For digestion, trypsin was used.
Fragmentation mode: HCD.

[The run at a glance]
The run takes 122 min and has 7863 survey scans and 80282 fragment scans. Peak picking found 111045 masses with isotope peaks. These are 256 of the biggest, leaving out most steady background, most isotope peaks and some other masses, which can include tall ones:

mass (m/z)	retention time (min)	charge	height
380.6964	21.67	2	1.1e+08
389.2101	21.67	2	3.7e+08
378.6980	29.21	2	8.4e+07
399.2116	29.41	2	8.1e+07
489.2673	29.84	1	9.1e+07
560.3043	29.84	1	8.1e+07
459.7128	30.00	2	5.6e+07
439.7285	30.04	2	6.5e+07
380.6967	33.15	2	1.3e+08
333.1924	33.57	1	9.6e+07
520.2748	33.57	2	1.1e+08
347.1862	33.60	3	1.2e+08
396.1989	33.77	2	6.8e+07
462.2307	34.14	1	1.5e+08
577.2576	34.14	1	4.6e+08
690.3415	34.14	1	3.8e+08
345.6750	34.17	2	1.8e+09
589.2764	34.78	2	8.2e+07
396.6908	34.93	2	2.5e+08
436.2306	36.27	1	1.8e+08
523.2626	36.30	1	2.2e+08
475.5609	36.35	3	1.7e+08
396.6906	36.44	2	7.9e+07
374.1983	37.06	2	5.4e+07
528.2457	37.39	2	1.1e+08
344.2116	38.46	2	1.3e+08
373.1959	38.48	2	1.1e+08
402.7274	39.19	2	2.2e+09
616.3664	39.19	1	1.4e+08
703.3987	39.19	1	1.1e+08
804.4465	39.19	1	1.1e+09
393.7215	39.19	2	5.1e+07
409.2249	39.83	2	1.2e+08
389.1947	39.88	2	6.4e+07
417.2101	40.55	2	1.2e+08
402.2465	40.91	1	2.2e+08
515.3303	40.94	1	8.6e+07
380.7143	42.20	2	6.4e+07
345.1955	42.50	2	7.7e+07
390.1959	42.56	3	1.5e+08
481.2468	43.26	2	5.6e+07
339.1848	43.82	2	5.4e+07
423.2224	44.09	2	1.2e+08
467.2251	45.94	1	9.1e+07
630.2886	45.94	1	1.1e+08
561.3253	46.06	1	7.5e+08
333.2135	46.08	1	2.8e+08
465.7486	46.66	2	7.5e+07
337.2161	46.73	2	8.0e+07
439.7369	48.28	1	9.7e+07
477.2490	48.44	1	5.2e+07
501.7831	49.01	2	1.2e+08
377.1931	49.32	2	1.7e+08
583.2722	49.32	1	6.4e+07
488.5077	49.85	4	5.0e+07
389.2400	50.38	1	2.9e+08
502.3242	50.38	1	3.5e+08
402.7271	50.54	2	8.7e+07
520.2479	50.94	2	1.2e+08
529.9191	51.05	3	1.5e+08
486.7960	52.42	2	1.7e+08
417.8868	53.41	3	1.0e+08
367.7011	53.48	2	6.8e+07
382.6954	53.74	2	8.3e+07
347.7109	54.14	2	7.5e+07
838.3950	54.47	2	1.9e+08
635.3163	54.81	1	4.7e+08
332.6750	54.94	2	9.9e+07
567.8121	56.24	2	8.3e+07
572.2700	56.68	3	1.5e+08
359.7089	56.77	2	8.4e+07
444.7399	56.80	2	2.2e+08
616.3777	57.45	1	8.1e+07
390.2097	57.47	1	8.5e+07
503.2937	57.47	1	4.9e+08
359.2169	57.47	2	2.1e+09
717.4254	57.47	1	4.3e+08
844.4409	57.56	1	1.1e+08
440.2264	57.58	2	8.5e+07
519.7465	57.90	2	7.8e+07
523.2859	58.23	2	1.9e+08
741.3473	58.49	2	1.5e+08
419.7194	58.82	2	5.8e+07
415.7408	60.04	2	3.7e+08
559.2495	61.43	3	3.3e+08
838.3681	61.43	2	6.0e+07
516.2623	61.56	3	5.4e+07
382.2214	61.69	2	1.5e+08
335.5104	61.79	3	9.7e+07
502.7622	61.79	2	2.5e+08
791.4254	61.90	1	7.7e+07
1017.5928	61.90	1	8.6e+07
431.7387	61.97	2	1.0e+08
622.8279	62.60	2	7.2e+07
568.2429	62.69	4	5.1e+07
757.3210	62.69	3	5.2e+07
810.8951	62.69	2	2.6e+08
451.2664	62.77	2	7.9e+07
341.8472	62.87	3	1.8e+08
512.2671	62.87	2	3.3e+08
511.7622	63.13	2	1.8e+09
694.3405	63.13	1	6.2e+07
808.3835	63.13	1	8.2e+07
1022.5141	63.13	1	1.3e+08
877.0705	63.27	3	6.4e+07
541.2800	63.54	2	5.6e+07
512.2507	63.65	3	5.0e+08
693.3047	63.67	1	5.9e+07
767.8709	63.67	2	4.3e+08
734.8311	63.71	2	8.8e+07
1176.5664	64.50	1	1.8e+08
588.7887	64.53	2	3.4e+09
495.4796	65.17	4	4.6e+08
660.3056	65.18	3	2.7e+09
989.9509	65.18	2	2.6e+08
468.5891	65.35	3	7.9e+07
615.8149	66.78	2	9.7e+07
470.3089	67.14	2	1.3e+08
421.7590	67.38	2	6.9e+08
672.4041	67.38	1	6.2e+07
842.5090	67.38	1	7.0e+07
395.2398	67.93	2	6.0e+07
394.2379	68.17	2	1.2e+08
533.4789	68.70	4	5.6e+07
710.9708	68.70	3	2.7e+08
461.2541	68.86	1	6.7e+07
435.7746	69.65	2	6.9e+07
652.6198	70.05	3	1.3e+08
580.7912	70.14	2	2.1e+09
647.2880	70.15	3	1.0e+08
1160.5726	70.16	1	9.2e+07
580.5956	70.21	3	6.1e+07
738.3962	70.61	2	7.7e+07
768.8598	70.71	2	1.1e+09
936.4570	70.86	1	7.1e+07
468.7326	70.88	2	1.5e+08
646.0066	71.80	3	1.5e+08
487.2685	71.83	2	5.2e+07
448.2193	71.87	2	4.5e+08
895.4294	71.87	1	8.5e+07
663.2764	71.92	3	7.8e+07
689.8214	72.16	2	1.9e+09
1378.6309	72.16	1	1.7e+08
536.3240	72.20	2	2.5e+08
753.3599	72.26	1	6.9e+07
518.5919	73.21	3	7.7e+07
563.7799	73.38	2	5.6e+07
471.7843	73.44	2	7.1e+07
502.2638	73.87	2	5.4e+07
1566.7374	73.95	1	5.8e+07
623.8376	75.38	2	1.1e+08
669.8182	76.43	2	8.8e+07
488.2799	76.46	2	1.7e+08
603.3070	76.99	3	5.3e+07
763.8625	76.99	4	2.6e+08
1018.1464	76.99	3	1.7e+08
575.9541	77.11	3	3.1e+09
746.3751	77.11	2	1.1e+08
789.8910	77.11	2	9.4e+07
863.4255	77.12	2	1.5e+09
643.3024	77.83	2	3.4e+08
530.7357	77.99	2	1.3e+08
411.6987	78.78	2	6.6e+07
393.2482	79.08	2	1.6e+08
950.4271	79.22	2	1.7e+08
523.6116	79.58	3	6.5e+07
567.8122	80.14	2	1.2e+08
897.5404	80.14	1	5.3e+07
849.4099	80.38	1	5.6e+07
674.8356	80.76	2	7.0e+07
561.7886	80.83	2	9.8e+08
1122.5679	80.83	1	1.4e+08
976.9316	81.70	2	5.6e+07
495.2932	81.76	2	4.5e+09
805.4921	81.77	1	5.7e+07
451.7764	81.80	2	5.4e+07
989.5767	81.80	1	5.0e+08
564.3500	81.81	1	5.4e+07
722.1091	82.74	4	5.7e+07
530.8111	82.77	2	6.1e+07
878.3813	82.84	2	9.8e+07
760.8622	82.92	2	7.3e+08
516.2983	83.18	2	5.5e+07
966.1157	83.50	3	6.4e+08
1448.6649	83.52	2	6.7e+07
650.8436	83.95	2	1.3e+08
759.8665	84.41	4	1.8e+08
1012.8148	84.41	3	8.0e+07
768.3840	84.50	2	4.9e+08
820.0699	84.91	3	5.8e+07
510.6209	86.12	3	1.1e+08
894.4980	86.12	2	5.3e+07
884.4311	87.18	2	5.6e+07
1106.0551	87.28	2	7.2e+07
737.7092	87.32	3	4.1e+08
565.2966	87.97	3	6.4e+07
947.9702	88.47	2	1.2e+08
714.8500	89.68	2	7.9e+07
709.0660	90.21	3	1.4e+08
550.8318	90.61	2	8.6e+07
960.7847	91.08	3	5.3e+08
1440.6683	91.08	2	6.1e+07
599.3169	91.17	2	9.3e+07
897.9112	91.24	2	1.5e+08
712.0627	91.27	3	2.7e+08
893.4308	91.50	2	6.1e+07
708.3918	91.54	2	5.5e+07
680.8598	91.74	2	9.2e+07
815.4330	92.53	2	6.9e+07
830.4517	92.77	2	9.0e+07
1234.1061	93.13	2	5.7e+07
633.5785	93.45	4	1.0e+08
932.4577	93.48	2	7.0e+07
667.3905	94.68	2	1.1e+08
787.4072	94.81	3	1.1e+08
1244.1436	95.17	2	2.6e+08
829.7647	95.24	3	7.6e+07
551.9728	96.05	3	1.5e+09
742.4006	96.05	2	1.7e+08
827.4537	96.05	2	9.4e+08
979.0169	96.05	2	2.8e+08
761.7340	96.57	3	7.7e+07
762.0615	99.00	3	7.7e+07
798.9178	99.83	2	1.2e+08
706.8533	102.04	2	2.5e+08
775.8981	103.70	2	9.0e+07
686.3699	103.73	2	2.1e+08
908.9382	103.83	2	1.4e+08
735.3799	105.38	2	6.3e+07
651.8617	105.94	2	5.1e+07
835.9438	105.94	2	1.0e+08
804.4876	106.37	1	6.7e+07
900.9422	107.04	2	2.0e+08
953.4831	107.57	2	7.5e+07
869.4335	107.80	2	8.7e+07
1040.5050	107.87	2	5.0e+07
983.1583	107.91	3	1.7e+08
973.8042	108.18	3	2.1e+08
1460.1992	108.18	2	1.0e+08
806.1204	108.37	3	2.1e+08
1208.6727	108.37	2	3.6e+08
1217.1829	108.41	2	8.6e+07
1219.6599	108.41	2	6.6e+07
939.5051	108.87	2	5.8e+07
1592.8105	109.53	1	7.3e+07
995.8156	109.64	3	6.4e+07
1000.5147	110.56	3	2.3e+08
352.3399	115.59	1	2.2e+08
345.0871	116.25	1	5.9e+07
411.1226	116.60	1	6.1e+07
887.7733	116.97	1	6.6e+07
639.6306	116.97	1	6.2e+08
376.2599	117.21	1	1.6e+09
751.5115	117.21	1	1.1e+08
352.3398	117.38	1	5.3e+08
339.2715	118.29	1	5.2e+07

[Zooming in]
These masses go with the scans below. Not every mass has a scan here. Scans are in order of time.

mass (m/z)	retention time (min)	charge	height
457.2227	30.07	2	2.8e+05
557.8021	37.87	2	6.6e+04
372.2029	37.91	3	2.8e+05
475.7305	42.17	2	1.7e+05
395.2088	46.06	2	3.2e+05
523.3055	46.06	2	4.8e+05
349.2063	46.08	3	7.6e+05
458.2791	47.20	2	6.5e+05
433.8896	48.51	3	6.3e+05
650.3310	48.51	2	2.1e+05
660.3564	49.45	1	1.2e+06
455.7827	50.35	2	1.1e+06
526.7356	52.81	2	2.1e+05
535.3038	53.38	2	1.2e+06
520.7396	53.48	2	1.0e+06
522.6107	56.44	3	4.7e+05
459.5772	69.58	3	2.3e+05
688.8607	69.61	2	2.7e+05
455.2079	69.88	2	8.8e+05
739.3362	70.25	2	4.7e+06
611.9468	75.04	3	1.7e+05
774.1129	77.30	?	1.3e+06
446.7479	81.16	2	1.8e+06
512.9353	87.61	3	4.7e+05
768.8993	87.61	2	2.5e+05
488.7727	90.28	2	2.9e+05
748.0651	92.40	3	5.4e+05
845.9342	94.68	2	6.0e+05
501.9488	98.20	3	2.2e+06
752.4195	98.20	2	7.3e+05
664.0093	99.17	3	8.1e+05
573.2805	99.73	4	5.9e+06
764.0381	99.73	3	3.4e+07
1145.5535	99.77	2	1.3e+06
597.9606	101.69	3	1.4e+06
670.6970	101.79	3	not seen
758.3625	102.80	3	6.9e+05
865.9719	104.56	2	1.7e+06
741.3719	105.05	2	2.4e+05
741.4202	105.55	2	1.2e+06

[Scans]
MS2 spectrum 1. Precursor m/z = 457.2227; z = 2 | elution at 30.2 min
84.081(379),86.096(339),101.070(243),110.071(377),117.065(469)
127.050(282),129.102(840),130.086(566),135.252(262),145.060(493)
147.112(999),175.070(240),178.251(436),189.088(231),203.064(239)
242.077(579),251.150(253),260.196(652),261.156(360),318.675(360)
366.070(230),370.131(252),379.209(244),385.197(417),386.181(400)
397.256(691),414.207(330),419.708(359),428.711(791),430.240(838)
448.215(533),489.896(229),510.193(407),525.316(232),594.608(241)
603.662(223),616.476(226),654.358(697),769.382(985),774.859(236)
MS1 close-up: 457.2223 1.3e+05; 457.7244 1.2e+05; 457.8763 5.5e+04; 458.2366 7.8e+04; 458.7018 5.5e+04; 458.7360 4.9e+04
Assigned peaks: [(147.112, "y1 +K"), (260.196, "y2 +L"), (397.256, "y3 +H"), (525.316, "y4 +Q"), (654.358, "y5 +E"), (769.382, "y6 +D"), (385.197, "y6^2"), (428.711, "y7^2 +S"), (145.060, "b2 +GS"), (129.102, "y1-H2O"), (130.086, "y1-NH3"), (318.675, "y5-H2O^2"), (419.708, "y7-H2O^2"), (127.050, "b2-H2O"), (242.077, "b3-H2O"), (117.065, "a2"), (448.215, "precursor-H2O^2"), (175.070, "internal SD-CO"), (203.064, "internal SD"), (251.150, "internal HL"), (379.209, "internal QHL"), (510.193, "internal DEQH"), (84.081, "imm. K-NH3"), (86.096, "imm. L/I"), (101.070, "imm. Q"), (110.071, "imm. H")]
ID: GSDEQHLK, probability 0.99

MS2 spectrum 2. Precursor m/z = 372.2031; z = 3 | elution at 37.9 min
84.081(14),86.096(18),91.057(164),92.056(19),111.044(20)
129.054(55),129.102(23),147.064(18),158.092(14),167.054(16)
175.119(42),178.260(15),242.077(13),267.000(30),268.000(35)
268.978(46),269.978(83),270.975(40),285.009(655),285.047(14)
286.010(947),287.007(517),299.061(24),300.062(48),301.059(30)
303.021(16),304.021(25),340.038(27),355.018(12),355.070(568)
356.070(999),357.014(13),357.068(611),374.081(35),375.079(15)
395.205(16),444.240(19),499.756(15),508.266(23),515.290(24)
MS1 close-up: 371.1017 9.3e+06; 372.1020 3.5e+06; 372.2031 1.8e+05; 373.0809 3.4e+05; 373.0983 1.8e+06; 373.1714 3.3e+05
Assigned peaks: [(175.119, "y1 +R"), (515.290, "y5"), (444.240, "y8^2 +ESR"), (508.266, "y9^2 +Q"), (158.092, "y1-NH3"), (499.756, "y9-NH3^2")]
ID: VQESRPGSVR, probability 0.90

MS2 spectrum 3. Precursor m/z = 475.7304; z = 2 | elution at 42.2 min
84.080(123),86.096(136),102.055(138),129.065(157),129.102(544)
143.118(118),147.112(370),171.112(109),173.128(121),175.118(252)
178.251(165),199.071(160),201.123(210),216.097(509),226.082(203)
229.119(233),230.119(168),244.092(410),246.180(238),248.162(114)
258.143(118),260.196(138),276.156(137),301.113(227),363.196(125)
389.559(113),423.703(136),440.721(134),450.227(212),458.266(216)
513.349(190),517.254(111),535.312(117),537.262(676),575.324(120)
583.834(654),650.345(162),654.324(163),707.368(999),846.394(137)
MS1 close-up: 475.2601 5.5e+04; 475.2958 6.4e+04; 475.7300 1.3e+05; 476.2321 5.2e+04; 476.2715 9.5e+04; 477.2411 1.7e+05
Assigned peaks: [(175.118, "y1 +R"), (363.196, "y3 +TS"), (450.227, "y4 +S"), (537.262, "y5 +S"), (650.345, "y6 +L"), (707.368, "y7 +G"), (244.092, "b2 +NE"), (301.113, "b3 +G"), (226.082, "b2-H2O"), (216.097, "a2"), (143.118, "internal GL-CO"), (171.112, "internal GL"), (173.128, "internal LS-CO"), (201.123, "internal LS"), (258.143, "internal GLS"), (86.096, "imm. L/I"), (102.055, "imm. E")]
ID: NEGLSSTSR, probability 0.99

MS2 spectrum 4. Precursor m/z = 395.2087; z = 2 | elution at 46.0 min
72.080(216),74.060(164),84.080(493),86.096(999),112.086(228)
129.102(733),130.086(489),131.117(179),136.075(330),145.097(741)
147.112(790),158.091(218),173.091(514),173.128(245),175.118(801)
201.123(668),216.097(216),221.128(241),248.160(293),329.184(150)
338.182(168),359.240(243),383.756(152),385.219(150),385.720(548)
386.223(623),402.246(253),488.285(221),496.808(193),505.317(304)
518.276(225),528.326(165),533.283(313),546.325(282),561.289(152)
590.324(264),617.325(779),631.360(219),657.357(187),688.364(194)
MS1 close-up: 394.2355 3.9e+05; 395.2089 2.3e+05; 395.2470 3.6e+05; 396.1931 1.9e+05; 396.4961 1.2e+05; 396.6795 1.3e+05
Assigned peaks: [(175.118, "y1 +R"), (359.240, "y3 +LA"), (488.285, "y4 +E"), (617.325, "y5 +E"), (688.364, "y6 +A"), (173.091, "b2 +TA"), (158.091, "y1-NH3"), (74.060, "a1"), (145.097, "a2"), (86.096, "imm. L/I"), (112.086, "imm. R-NH3")]
ID: TAEELAR, probability 0.99

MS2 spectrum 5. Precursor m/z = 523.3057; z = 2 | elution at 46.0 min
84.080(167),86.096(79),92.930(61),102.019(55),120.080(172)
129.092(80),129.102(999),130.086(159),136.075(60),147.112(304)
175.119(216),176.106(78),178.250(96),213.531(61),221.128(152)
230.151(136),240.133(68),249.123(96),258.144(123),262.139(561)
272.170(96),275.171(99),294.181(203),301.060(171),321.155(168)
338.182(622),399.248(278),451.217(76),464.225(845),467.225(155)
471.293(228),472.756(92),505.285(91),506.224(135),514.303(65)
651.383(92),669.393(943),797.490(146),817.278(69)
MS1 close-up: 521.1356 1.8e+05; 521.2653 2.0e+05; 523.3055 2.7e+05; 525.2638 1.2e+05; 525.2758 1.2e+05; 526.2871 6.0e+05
Assigned peaks: [(147.112, "y1 +K"), (275.171, "y2 +Q"), (471.293, "y4 +PV"), (669.393, "y6 +PT"), (797.490, "y7 +K"), (399.248, "y7^2"), (249.123, "b2 +FT"), (129.102, "y1-H2O"), (130.086, "y1-NH3"), (258.144, "y2-NH3"), (651.383, "y6-H2O"), (221.128, "a2"), (514.303, "precursor-H2O^2"), (84.080, "imm. K-NH3"), (120.080, "imm. F")]
ID: FTKPTPVQK, probability 0.90

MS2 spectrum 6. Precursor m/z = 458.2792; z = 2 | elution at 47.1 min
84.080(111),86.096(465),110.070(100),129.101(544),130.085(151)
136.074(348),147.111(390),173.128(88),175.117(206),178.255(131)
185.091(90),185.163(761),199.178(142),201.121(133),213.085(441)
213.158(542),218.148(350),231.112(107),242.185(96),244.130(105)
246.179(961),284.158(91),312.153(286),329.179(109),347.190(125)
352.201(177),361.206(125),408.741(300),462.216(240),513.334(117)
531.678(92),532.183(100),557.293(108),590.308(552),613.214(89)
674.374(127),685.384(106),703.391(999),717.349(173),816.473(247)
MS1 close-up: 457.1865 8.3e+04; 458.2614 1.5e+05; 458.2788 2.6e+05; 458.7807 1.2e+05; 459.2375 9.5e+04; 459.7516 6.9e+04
Assigned peaks: [(147.111, "y1 +K"), (218.148, "y2 +A"), (347.190, "y3 +E"), (462.216, "y4 +D"), (590.308, "y5 +K"), (703.391, "y6 +I"), (352.201, "y6^2"), (816.473, "y7 +L"), (408.741, "y7^2"), (213.158, "b2 +VL"), (129.101, "y1-H2O"), (130.085, "y1-NH3"), (201.121, "y2-NH3"), (329.179, "y3-H2O"), (685.384, "y6-H2O"), (185.163, "a2"), (242.185, "internal IK"), (84.080, "imm. K-NH3"), (86.096, "imm. L/I")]
ID: VLIKDEAK, probability 0.99

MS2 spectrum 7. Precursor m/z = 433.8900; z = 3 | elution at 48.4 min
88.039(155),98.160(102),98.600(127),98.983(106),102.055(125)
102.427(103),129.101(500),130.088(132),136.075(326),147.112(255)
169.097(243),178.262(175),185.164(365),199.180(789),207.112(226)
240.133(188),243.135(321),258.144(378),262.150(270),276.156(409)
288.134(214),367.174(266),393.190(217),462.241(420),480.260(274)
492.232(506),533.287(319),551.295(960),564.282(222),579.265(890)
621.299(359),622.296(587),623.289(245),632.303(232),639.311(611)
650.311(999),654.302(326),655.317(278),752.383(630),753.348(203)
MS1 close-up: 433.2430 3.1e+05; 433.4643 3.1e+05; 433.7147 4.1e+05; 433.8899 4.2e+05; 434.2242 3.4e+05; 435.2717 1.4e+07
Assigned peaks: [(147.112, "y1 +K"), (276.156, "y2 +E"), (492.232, "y4 +TD"), (579.265, "y5 +S"), (367.174, "b4"), (480.260, "b5 +I"), (551.295, "b6 +A"), (129.101, "y1-H2O"), (130.088, "y1-NH3"), (258.144, "y2-H2O"), (533.287, "b6-H2O"), (88.039, "imm. D"), (102.055, "imm. E")]
ID: GAHTIAVASTDEK, probability 0.99

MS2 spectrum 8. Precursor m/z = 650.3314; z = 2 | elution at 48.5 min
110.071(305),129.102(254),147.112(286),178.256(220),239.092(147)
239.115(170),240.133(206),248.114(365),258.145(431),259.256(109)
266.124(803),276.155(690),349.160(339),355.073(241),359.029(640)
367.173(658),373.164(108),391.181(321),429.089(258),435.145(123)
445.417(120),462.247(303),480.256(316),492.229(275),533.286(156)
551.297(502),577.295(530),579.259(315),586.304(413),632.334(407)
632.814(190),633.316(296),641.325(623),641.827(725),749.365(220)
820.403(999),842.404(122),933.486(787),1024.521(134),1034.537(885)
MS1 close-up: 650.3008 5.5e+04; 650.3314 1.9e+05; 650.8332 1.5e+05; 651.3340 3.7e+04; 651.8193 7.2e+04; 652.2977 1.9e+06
The same neutral mass as scan 7, at another charge and at about the same time. Recurring here: scan 7's b4, b5, b6, y1, y2, y4 and y5.
Assigned peaks: [(147.112, "y1 +K"), (276.155, "y2 +E"), (391.181, "y3 +D"), (492.229, "y4 +T"), (579.259, "y5 +S"), (749.365, "y7 +VA"), (820.403, "y8 +A"), (933.486, "y9 +I"), (1034.537, "y10 +T"), (586.304, "y11^2 +H"), (266.124, "b3 +GAH"), (367.173, "b4 +T"), (480.256, "b5 +I"), (551.297, "b6 +A"), (129.102, "y1-H2O"), (258.145, "y2-H2O"), (577.295, "y11-H2O^2"), (248.114, "b3-H2O"), (349.160, "b4-H2O"), (462.247, "b5-H2O"), (533.286, "b6-H2O"), (641.325, "precursor-H2O^2"), (239.115, "internal HT"), (110.071, "imm. H"), (641.827, "precursor-H2O^2 isotope")]
ID: GAHTIAVASTDEK, probability 0.99

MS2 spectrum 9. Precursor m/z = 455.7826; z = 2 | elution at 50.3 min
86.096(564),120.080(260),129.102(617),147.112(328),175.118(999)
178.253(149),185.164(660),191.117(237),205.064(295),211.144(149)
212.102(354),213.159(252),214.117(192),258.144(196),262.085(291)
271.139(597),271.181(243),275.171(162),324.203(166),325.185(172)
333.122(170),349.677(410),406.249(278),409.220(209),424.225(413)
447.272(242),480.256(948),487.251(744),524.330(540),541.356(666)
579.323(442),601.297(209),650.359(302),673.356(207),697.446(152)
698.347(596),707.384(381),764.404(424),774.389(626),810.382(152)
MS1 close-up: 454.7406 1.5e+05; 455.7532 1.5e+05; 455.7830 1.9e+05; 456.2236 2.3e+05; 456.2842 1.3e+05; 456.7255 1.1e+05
Assigned peaks: [(175.118, "y1 +R"), (541.356, "y4 +PLR"), (271.181, "y4^2"), (697.446, "y6 +GV"), (406.249, "y7^2 +N"), (214.117, "b2 +VN"), (271.139, "b3 +G"), (524.330, "y4-NH3"), (447.272, "precursor-NH3^2"), (86.096, "imm. L/I")]
ID: VNGVPLRR, probability 0.99
Probable co-eluting peptide: M[Oxidation]GGAVAAYR, charge 2, m/z 456.22; its peaks: b2 205.064, b3 262.085, b4 333.122, y3 409.220, y4 480.256, y5 579.323, y6 650.359, y7 707.384, y8 764.404

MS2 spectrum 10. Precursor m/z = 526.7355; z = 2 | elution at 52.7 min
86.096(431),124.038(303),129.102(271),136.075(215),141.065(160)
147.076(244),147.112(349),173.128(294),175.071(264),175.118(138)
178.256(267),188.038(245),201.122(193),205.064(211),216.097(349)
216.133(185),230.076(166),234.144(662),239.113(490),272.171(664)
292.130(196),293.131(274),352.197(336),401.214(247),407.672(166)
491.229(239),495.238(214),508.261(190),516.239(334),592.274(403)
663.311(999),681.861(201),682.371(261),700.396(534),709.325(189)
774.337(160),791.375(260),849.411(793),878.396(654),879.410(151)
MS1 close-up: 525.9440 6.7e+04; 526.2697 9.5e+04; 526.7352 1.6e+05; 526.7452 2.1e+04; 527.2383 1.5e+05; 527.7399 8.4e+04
Assigned peaks: [(175.118, "y1 +R"), (272.171, "y2 +P"), (401.214, "y3 +E"), (516.239, "y4 +D"), (663.311, "y5 +F"), (791.375, "y6 +Q"), (878.396, "y7 +S"), (175.071, "b2 +SS"), (774.337, "y6-NH3"), (147.076, "a2")]
ID: SSSQFDEPR, probability 0.99

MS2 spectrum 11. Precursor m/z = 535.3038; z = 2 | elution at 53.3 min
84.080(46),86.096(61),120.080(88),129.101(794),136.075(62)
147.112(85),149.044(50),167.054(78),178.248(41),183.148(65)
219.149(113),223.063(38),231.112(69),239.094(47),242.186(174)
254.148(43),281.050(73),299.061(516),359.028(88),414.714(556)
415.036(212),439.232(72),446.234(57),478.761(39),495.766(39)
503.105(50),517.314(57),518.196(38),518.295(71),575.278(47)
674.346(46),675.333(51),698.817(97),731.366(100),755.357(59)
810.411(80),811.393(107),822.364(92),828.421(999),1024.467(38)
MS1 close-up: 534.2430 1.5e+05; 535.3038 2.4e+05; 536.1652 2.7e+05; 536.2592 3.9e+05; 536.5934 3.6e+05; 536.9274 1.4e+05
Assigned peaks: [(147.112, "y1 +K"), (446.234, "y4 +ANN"), (575.278, "y5 +E"), (674.346, "y6 +V"), (731.366, "y7 +G"), (828.421, "y8 +P"), (414.714, "y8^2"), (478.761, "y9^2 +K"), (242.186, "b2 +LK"), (129.101, "y1-H2O"), (810.411, "y8-H2O"), (811.393, "y8-NH3"), (254.148, "internal PGV"), (84.080, "imm. K-NH3"), (86.096, "imm. L/I")]
ID: LKPGVEANNK, probability 0.99

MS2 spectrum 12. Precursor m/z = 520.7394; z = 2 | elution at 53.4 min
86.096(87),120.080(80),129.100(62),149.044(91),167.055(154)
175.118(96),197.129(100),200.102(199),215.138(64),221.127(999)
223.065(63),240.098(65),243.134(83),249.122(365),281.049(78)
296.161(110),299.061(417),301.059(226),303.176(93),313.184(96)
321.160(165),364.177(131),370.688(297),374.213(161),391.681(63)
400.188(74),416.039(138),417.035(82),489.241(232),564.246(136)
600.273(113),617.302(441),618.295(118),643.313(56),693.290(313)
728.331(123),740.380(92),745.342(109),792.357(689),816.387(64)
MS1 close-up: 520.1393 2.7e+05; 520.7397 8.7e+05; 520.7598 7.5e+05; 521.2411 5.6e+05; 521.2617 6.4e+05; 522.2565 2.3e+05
Assigned peaks: [(321.160, "y2 +C[+71.0371]K"), (564.246, "y4 +NE"), (693.290, "y5 +E"), (792.357, "y6 +V"), (249.122, "b2 +TF"), (221.127, "a2"), (120.080, "imm. F")]
ID: TFVENEC[+71.0371]K, probability 0.90

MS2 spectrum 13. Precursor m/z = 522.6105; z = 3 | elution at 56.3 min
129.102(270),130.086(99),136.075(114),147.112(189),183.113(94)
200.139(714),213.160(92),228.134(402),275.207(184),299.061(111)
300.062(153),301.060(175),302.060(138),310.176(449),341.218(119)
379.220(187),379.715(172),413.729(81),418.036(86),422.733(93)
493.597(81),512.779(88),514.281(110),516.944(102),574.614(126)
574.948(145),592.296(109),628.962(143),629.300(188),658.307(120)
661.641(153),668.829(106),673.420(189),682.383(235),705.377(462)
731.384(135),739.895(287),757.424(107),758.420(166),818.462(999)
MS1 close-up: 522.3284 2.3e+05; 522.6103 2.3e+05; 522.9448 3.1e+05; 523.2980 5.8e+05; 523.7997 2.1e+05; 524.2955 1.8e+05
Assigned peaks: [(147.112, "y1 +K"), (275.207, "y2 +K"), (673.420, "y6"), (682.383, "y12^2"), (739.895, "y13^2 +N[Deamidated]"), (493.597, "y13^3"), (129.102, "y1-H2O"), (130.086, "y1-NH3"), (731.384, "y13-NH3^2")]
ID: SN[Deamidated]GTKFEQGEVIKK, probability 0.90

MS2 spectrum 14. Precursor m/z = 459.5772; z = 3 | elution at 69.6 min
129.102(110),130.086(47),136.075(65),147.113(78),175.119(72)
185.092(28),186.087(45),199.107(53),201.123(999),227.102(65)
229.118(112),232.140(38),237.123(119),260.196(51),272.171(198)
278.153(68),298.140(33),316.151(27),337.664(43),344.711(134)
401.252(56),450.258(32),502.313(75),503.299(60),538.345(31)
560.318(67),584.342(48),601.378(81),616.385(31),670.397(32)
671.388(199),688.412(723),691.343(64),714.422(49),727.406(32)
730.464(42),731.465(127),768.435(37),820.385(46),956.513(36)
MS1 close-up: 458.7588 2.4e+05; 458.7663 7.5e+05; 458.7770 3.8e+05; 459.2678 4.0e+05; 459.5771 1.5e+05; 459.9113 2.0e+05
Assigned peaks: [(175.119, "y1 +R"), (538.345, "y4 +IIH"), (768.435, "y6 +TE"), (956.513, "y8 +ST"), (237.123, "a2"), (136.075, "imm. Y")]
ID: TYGVSTTEIIHR, probability 0.90

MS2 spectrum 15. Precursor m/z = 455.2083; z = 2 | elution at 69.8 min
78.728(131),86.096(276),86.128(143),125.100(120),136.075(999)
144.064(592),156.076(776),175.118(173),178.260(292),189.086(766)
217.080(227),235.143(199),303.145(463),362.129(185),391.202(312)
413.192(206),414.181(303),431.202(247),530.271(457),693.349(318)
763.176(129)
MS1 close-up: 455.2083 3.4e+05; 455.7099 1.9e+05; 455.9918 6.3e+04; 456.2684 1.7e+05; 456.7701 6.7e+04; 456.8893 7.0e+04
Assigned peaks: [(156.076, "y1 +H"), (303.145, "y2 +F"), (431.202, "y3 +Q"), (530.271, "y4 +V"), (217.080, "b2 +DT"), (413.192, "y3-H2O"), (414.181, "y3-NH3"), (362.129, "b3-H2O"), (189.086, "a2"), (136.075, "imm. Y")]
ID: DTYVQFH, probability 0.99

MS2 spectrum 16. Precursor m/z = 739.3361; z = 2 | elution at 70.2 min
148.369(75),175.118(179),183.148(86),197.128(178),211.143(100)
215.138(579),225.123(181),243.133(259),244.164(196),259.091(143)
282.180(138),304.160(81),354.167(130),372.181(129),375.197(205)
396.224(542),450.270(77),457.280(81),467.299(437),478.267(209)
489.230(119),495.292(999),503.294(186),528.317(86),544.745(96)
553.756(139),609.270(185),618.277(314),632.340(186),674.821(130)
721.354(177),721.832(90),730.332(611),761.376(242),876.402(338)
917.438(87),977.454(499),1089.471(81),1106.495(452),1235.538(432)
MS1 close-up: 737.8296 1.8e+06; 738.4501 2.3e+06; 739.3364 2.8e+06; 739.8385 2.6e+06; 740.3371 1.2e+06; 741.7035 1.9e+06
Assigned peaks: [(175.118, "y1 +R"), (304.160, "y2 +E"), (375.197, "y3 +A"), (503.294, "y4 +K"), (632.340, "y5 +E"), (761.376, "y6 +E"), (876.402, "y7 +D"), (977.454, "y8 +T"), (489.230, "y8^2"), (1106.495, "y9 +E"), (553.756, "y9^2"), (1235.538, "y10 +E"), (618.277, "y10^2"), (674.821, "y11^2 +L"), (243.133, "b2 +EL"), (372.181, "b3 +E"), (1089.471, "y9-NH3"), (544.745, "y9-H2O^2"), (609.270, "y10-H2O^2"), (225.123, "b2-H2O"), (354.167, "b3-H2O"), (215.138, "a2"), (730.332, "precursor-H2O^2"), (259.091, "internal EE")]
ID: ELEETDEEKAER, probability 0.99

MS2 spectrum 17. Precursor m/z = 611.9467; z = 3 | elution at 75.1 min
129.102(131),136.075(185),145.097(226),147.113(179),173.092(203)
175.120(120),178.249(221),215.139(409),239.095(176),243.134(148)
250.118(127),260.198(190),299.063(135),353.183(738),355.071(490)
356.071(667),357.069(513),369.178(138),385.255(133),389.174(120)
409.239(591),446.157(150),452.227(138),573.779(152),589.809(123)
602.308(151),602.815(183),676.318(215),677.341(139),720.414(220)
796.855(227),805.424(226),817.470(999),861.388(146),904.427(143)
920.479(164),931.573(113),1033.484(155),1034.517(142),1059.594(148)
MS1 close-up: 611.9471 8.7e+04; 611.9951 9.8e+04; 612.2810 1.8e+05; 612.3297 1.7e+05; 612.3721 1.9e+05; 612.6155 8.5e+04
Assigned peaks: [(175.120, "y1 +R"), (452.227, "y3 +NY"), (676.318, "y5 +SH"), (904.427, "y7 +DI"), (1033.484, "y8 +E"), (573.779, "y9^2 +L"), (243.134, "b2 +LE"), (215.139, "a2"), (136.075, "imm. Y")]
ID: LEDNTDLEDISHNYR, probability 0.99

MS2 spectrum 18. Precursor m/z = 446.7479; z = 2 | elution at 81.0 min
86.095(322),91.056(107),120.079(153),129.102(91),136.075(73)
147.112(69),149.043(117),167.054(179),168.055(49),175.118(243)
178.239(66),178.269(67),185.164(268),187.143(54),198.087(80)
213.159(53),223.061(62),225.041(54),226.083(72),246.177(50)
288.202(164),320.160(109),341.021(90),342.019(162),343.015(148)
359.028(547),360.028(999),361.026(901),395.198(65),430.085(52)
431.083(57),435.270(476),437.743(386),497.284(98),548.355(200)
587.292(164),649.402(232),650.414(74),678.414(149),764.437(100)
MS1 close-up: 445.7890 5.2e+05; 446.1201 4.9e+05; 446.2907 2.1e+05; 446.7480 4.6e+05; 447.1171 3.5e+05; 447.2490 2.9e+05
Assigned peaks: [(175.118, "y1 +R"), (288.202, "y2 +L"), (435.270, "y3 +F"), (548.355, "y4 +L"), (649.402, "y5 +T"), (226.083, "b2-H2O"), (437.743, "precursor-H2O^2"), (86.095, "imm. L/I"), (120.079, "imm. F")]
ID: QDTLFLR, probability 0.99

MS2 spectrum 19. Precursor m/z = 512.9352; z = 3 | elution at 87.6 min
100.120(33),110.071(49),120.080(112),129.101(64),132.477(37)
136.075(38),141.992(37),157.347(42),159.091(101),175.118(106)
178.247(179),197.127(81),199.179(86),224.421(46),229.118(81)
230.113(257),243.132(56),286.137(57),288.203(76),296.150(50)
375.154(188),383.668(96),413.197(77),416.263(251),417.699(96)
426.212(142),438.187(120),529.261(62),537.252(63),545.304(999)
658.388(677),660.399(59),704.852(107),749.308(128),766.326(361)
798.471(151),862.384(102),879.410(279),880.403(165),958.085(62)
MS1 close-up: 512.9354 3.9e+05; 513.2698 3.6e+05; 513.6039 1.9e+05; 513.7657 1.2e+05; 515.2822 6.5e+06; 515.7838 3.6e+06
Assigned peaks: [(175.118, "y1 +R"), (288.203, "y2 +I"), (416.263, "y3 +Q"), (545.304, "y4 +E"), (658.388, "y5 +I"), (438.187, "b3 +WNH"), (537.252, "b4 +V"), (766.326, "b6 +ND"), (383.668, "b6^2"), (879.410, "b7 +L"), (749.308, "b6-NH3"), (375.154, "b6-NH3^2"), (862.384, "b7-NH3"), (229.118, "internal DL"), (243.132, "internal IE"), (110.071, "imm. H"), (159.091, "imm. W")]
ID: WNHVNDLIEQIR, probability 0.99

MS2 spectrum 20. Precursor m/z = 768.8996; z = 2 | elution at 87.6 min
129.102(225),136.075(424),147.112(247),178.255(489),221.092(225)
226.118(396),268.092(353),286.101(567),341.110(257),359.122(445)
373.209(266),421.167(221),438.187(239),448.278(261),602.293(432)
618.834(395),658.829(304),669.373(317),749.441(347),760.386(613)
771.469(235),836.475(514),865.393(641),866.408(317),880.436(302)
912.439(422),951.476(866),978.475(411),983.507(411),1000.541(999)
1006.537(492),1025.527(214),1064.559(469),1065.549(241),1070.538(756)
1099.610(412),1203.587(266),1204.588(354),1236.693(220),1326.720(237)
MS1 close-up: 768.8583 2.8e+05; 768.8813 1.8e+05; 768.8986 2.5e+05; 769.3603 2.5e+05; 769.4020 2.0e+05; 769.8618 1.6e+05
Assigned peaks: [(771.469, "y6"), (1000.541, "y8 +ND"), (1099.610, "y9 +V"), (618.834, "y10^2 +H"), (438.187, "b3 +WNH"), (983.507, "y8-NH3"), (421.167, "b3-NH3"), (760.386, "precursor-NH3^2")]
ID: WNHVNDLIEQIR, probability 0.90

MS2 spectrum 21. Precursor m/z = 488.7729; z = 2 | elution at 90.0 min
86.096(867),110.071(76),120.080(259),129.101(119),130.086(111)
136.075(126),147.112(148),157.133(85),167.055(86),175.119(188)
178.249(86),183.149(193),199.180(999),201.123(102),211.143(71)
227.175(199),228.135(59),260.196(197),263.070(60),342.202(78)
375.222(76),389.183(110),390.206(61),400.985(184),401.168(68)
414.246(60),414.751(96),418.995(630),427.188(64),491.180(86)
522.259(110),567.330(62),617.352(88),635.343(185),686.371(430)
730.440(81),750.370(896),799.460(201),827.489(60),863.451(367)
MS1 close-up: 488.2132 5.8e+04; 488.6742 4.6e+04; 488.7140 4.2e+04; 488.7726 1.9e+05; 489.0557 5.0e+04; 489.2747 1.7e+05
Assigned peaks: [(147.112, "y1 +K"), (260.196, "y2 +L"), (375.222, "y3 +D"), (522.259, "y4 +M[Oxidation]"), (635.343, "y5 +L"), (750.370, "y6 +D"), (863.451, "y7 +L"), (227.175, "b2 +LL"), (342.202, "b3 +D"), (129.101, "y1-H2O"), (130.086, "y1-NH3"), (686.371, "y6-CH4SO"), (799.460, "y7-CH4SO"), (199.180, "a2"), (263.070, "internal M[Oxidation]D"), (491.180, "internal DLM[Oxidation]D"), (86.096, "imm. L/I")]
ID: LLDLM[Oxidation]DLK, probability 0.99

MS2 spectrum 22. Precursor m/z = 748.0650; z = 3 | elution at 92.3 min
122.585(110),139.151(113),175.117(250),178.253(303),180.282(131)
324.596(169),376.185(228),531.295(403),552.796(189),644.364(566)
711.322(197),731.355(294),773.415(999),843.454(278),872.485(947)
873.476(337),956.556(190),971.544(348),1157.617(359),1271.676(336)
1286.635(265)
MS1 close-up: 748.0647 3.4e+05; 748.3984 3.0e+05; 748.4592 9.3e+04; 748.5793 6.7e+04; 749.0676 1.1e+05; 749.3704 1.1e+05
Assigned peaks: [(175.117, "y1 +R"), (531.295, "y4 +QID"), (644.364, "y5 +I"), (773.415, "y6 +E"), (872.485, "y7 +V"), (971.544, "y8 +V"), (1157.617, "y10 +GE"), (1286.635, "y11 +E"), (843.454, "b7")]
ID: IKEETELIEGEVVEIQIDR, probability 0.95; or IKEETEIIEGEVVEIQIDR, probability 0.05
The sequence fits with Ile and with Leu.

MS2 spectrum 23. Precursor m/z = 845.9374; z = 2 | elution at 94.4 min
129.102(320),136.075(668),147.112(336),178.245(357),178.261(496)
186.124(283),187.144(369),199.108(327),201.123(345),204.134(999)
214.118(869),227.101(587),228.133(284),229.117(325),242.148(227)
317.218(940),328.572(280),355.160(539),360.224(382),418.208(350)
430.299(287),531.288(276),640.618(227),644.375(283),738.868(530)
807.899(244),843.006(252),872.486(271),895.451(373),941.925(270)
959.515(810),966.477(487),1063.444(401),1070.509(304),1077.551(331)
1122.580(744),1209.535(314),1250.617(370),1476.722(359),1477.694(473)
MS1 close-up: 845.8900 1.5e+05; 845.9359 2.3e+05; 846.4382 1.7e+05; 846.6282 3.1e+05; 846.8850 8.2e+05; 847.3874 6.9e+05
Assigned peaks: [(418.208, "y3 +NER"), (531.288, "y4 +L"), (644.375, "y5 +L"), (872.486, "y7 +DI"), (959.515, "y8 +S"), (1122.580, "y9 +Y"), (1250.617, "y10 +Q"), (1476.722, "y12 +PE"), (738.868, "y12^2"), (187.144, "a2"), (355.160, "internal PEQ"), (136.075, "imm. Y")]
ID: TLPEQYSDILLNER, probability 0.99

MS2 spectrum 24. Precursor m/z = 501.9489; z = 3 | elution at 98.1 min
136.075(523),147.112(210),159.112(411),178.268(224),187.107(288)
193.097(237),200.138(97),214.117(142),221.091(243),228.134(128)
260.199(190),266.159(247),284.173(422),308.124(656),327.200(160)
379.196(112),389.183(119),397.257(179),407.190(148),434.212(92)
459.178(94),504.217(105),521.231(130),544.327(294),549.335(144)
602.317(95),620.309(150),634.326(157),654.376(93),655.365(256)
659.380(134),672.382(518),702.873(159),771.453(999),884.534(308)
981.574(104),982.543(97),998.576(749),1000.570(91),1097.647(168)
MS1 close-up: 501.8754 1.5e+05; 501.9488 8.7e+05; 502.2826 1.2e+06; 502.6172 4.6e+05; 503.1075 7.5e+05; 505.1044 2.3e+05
Assigned peaks: [(147.112, "y1 +K"), (284.173, "y2 +H"), (397.257, "y3 +L"), (544.327, "y4 +F"), (672.382, "y5 +Q"), (771.453, "y6 +V"), (884.534, "y7 +I"), (998.576, "y8 +N"), (1097.647, "y9 +V"), (549.335, "y9^2"), (659.380, "y11^2 +GY"), (702.873, "y12^2 +S"), (187.107, "b2 +VS"), (407.190, "b4 +GY"), (620.309, "b6 +VN"), (266.159, "y2-H2O"), (655.365, "y5-NH3"), (389.183, "b4-H2O"), (159.112, "a2"), (379.196, "a4"), (193.097, "internal GY-CO"), (200.138, "internal NI-CO"), (214.117, "internal VN"), (221.091, "internal GY"), (228.134, "internal NI"), (308.124, "internal SGY"), (327.200, "internal VNI"), (136.075, "imm. Y")]
ID: VSGYVNIVQFLHK, probability 0.99

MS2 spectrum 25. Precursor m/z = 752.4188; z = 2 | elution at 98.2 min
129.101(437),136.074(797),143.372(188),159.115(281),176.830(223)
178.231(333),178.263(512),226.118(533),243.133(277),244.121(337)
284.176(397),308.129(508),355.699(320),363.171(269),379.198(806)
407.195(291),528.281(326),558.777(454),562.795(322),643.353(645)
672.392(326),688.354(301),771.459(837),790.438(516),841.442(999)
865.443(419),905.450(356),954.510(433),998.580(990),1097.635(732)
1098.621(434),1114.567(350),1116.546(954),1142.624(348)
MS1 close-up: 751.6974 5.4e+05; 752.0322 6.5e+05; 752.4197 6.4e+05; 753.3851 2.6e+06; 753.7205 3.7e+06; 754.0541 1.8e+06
Same neutral mass as scan 24, at another charge and at about the same time. Shared peaks include scan 24's b4, y2, y5, y6, y8 and y9.
Assigned peaks: [(284.176, "y2 +HK"), (672.392, "y5 +QFL"), (771.459, "y6 +V"), (998.580, "y8 +NI"), (1097.635, "y9 +V"), (407.195, "b4"), (226.118, "b3-H2O"), (159.115, "a2"), (379.198, "a4"), (308.129, "internal SGY"), (136.074, "imm. Y")]
ID: VSGYVNIVQFLHK, probability 0.90

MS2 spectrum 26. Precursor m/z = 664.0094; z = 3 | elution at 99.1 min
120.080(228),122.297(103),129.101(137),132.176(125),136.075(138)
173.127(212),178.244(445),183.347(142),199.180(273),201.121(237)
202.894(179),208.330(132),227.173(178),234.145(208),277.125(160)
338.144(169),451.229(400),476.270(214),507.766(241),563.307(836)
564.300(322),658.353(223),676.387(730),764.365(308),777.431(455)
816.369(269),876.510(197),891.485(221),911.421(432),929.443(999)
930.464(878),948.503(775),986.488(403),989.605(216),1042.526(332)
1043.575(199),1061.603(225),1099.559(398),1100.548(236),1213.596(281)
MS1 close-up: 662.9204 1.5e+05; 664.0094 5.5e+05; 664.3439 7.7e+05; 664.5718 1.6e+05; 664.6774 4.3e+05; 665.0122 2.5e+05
Assigned peaks: [(234.145, "y2 +SK"), (476.270, "y4 +EI"), (563.307, "y5 +S"), (676.387, "y6 +L"), (777.431, "y7 +T"), (891.485, "y8 +N"), (948.503, "y9 +G"), (1061.603, "y10 +L"), (201.121, "b2 +IS"), (929.443, "b8"), (1042.526, "b9 +L"), (1099.559, "b10 +G"), (1213.596, "b11 +N"), (1043.575, "y10-H2O"), (930.464, "y17-NH3^2"), (764.365, "b7-H2O"), (911.421, "b8-H2O"), (173.127, "a2"), (120.080, "imm. F")]
ID: ISLDHESFLGNTLSEISK, probability 0.99

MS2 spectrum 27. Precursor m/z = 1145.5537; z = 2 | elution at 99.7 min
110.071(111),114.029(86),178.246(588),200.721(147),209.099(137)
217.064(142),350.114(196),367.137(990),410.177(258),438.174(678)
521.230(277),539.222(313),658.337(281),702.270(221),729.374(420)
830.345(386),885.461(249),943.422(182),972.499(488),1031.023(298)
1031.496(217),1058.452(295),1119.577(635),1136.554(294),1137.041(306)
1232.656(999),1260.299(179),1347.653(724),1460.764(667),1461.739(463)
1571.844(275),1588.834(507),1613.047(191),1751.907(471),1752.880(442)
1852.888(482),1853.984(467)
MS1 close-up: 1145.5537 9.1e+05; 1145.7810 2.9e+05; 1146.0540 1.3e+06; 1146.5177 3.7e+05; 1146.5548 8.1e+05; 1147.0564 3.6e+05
Assigned peaks: [(658.337, "y6"), (729.374, "y7 +A"), (885.461, "y9 +GV"), (972.499, "y10 +S"), (1119.577, "y11 +F"), (1232.656, "y12 +L"), (1460.764, "y14 +LD"), (1588.834, "y15 +Q"), (1751.907, "y16 +Y"), (1031.023, "y19^2 +HAT"), (367.137, "b3 +DNH"), (438.174, "b4 +A"), (539.222, "b5 +T"), (830.345, "b7 +YQ"), (943.422, "b8 +L"), (1058.452, "b9 +D"), (350.114, "b3-NH3"), (410.177, "a4"), (1136.554, "precursor-H2O^2"), (1137.041, "precursor-NH3^2"), (110.071, "imm. H")]
ID: DNHATYQLDLFSGVAHGFAAR, probability 0.99

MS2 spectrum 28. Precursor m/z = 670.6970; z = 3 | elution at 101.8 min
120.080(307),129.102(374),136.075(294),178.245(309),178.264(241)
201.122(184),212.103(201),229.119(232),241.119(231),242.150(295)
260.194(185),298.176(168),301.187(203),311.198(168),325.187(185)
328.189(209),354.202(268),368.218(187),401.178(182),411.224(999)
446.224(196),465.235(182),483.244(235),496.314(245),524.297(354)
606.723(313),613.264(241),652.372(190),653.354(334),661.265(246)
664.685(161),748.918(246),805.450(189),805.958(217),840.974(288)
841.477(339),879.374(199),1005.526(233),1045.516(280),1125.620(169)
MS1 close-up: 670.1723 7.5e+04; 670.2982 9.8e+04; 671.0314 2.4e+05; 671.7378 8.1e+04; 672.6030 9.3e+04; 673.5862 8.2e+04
Assigned peaks: [(260.194, "y2 +LK"), (1005.526, "y8"), (748.918, "y12^2"), (805.450, "y13^2 +I"), (840.974, "y14^2 +A"), (401.178, "b4"), (129.102, "y1-H2O"), (664.685, "precursor-H2O^3"), (120.080, "imm. F"), (805.958, "y13^2 isotope"), (841.477, "y14^2 isotope")]
ID: NSQAILQHLNQFDQILK, probability 0.90

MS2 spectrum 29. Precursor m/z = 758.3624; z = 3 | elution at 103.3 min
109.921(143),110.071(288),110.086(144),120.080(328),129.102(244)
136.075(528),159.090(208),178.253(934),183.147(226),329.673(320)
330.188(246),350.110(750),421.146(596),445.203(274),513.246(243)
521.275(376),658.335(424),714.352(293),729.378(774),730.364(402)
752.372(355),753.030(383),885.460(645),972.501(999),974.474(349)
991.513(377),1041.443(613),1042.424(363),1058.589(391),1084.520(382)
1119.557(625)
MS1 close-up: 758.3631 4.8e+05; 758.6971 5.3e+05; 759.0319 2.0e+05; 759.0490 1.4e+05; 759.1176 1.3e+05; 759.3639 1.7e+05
Assigned peaks: [(521.275, "y5"), (658.335, "y6 +H"), (329.673, "y6^2"), (729.378, "y7 +A"), (885.460, "y9 +GV"), (972.501, "y10 +S"), (1119.557, "y11 +F"), (350.110, "b3 +DN[Ammonia-loss]H"), (421.146, "b4 +A"), (1041.443, "b9"), (752.372, "precursor-H2O^3"), (110.071, "imm. H"), (120.080, "imm. F"), (136.075, "imm. Y")]
ID: DN[Ammonia-loss]HATYQLDLFSGVAHGFAAR, probability 0.40

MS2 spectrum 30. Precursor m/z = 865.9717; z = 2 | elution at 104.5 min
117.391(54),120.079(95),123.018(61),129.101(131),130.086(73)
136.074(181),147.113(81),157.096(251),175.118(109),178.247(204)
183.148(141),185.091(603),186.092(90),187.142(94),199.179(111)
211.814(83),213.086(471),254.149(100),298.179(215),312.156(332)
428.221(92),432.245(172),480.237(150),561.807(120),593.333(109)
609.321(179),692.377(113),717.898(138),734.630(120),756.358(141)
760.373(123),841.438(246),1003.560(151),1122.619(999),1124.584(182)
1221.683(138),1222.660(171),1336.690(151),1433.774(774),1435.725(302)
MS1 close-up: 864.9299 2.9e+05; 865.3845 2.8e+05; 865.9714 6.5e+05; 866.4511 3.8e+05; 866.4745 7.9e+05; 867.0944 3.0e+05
Assigned peaks: [(147.113, "y1 +K"), (432.245, "y4 +SPT"), (841.438, "y7 +YFV"), (1122.619, "y10 +PAI"), (561.807, "y10^2"), (1221.683, "y11 +V"), (1336.690, "y12 +D"), (1433.774, "y13 +P"), (185.091, "b2 +SP"), (298.179, "b3 +L"), (609.321, "b6 +PDV"), (129.101, "y1-H2O"), (130.086, "y1-NH3"), (157.096, "a2"), (213.086, "internal PD"), (312.156, "internal PDV"), (120.079, "imm. F"), (136.074, "imm. Y")]
ID: SPLPDVPAIYFVSPTK, probability 0.99

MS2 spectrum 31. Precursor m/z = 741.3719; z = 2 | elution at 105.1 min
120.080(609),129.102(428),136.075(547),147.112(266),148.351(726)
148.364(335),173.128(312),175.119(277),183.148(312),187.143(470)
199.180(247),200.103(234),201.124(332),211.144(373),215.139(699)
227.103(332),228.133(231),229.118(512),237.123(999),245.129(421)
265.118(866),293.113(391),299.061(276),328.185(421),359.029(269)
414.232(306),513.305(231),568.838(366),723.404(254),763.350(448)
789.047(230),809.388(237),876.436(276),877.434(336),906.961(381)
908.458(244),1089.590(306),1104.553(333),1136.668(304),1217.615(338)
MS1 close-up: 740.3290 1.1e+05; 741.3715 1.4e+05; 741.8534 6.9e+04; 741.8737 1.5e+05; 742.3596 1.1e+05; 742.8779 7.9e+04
Assigned peaks: [(147.112, "y1 +K"), (763.350, "y7"), (876.436, "y8 +L"), (1104.553, "y10 +DL"), (1217.615, "y11 +L"), (265.118, "b2 +TY"), (129.102, "y1-H2O"), (237.123, "a2"), (136.075, "imm. Y")]
ID: TYLDLLLDDDASK, probability 0.90

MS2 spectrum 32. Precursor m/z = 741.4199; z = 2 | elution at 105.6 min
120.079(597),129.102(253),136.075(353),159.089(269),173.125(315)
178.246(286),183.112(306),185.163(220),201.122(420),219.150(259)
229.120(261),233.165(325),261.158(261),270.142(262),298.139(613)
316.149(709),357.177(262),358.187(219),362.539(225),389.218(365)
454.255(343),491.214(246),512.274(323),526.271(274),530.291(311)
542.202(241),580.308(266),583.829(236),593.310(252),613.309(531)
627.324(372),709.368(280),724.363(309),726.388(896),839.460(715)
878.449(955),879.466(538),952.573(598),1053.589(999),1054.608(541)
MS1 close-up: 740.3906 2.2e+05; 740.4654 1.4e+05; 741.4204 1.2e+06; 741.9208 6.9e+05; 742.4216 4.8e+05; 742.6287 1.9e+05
Assigned peaks: [(389.218, "y3 +NQK"), (526.271, "y4 +H"), (613.309, "y5 +S"), (726.388, "y6 +L"), (839.460, "y7 +L"), (952.573, "y8 +L"), (1053.589, "y9 +T"), (316.149, "b3 +DSL"), (530.291, "b5 +LT"), (129.102, "y1-H2O"), (709.368, "y6-NH3"), (298.139, "b3-H2O"), (512.274, "b5-H2O"), (183.112, "internal SL-H2O"), (201.122, "internal SL")]
ID: DSLLTLLLSHNQK, probability 0.98

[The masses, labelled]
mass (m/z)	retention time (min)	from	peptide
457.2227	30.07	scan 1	GSDEQHLK
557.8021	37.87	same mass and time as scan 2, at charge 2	VQESRPGSVR
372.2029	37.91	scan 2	VQESRPGSVR
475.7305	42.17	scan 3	NEGLSSTSR
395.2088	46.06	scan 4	TAEELAR
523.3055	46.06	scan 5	FTKPTPVQK
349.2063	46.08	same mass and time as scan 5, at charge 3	FTKPTPVQK
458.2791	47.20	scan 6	VLIKDEAK
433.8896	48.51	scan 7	GAHTIAVASTDEK
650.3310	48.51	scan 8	GAHTIAVASTDEK
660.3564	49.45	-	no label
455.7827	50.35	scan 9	VNGVPLRR
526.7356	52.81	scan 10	SSSQFDEPR
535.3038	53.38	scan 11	LKPGVEANNK
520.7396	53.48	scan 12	TFVENEC[+71.0371]K
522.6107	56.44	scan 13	SN[Deamidated]GTKFEQGEVIKK
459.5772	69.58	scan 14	TYGVSTTEIIHR
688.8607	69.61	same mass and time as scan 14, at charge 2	TYGVSTTEIIHR
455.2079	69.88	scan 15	DTYVQFH
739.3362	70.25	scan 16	ELEETDEEKAER
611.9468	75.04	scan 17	LEDNTDLEDISHNYR
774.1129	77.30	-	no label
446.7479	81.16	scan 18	QDTLFLR
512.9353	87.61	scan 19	WNHVNDLIEQIR
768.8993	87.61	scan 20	WNHVNDLIEQIR
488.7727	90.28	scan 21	LLDLM[Oxidation]DLK
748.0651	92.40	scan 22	IKEETELIEGEVVEIQIDR
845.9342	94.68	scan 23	TLPEQYSDILLNER
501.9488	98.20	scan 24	VSGYVNIVQFLHK
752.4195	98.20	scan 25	VSGYVNIVQFLHK
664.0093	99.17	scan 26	ISLDHESFLGNTLSEISK
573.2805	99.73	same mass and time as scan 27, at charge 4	DNHATYQLDLFSGVAHGFAAR
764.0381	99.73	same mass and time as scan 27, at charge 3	DNHATYQLDLFSGVAHGFAAR
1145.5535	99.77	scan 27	DNHATYQLDLFSGVAHGFAAR
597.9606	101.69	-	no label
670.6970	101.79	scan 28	NSQAILQHLNQFDQILK
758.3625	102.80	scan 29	DN[Ammonia-loss]HATYQLDLFSGVAHGFAAR (only a guess)
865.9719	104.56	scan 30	SPLPDVPAIYFVSPTK
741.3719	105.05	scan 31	TYLDLLLDDDASK
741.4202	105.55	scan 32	DSLLTLLLSHNQK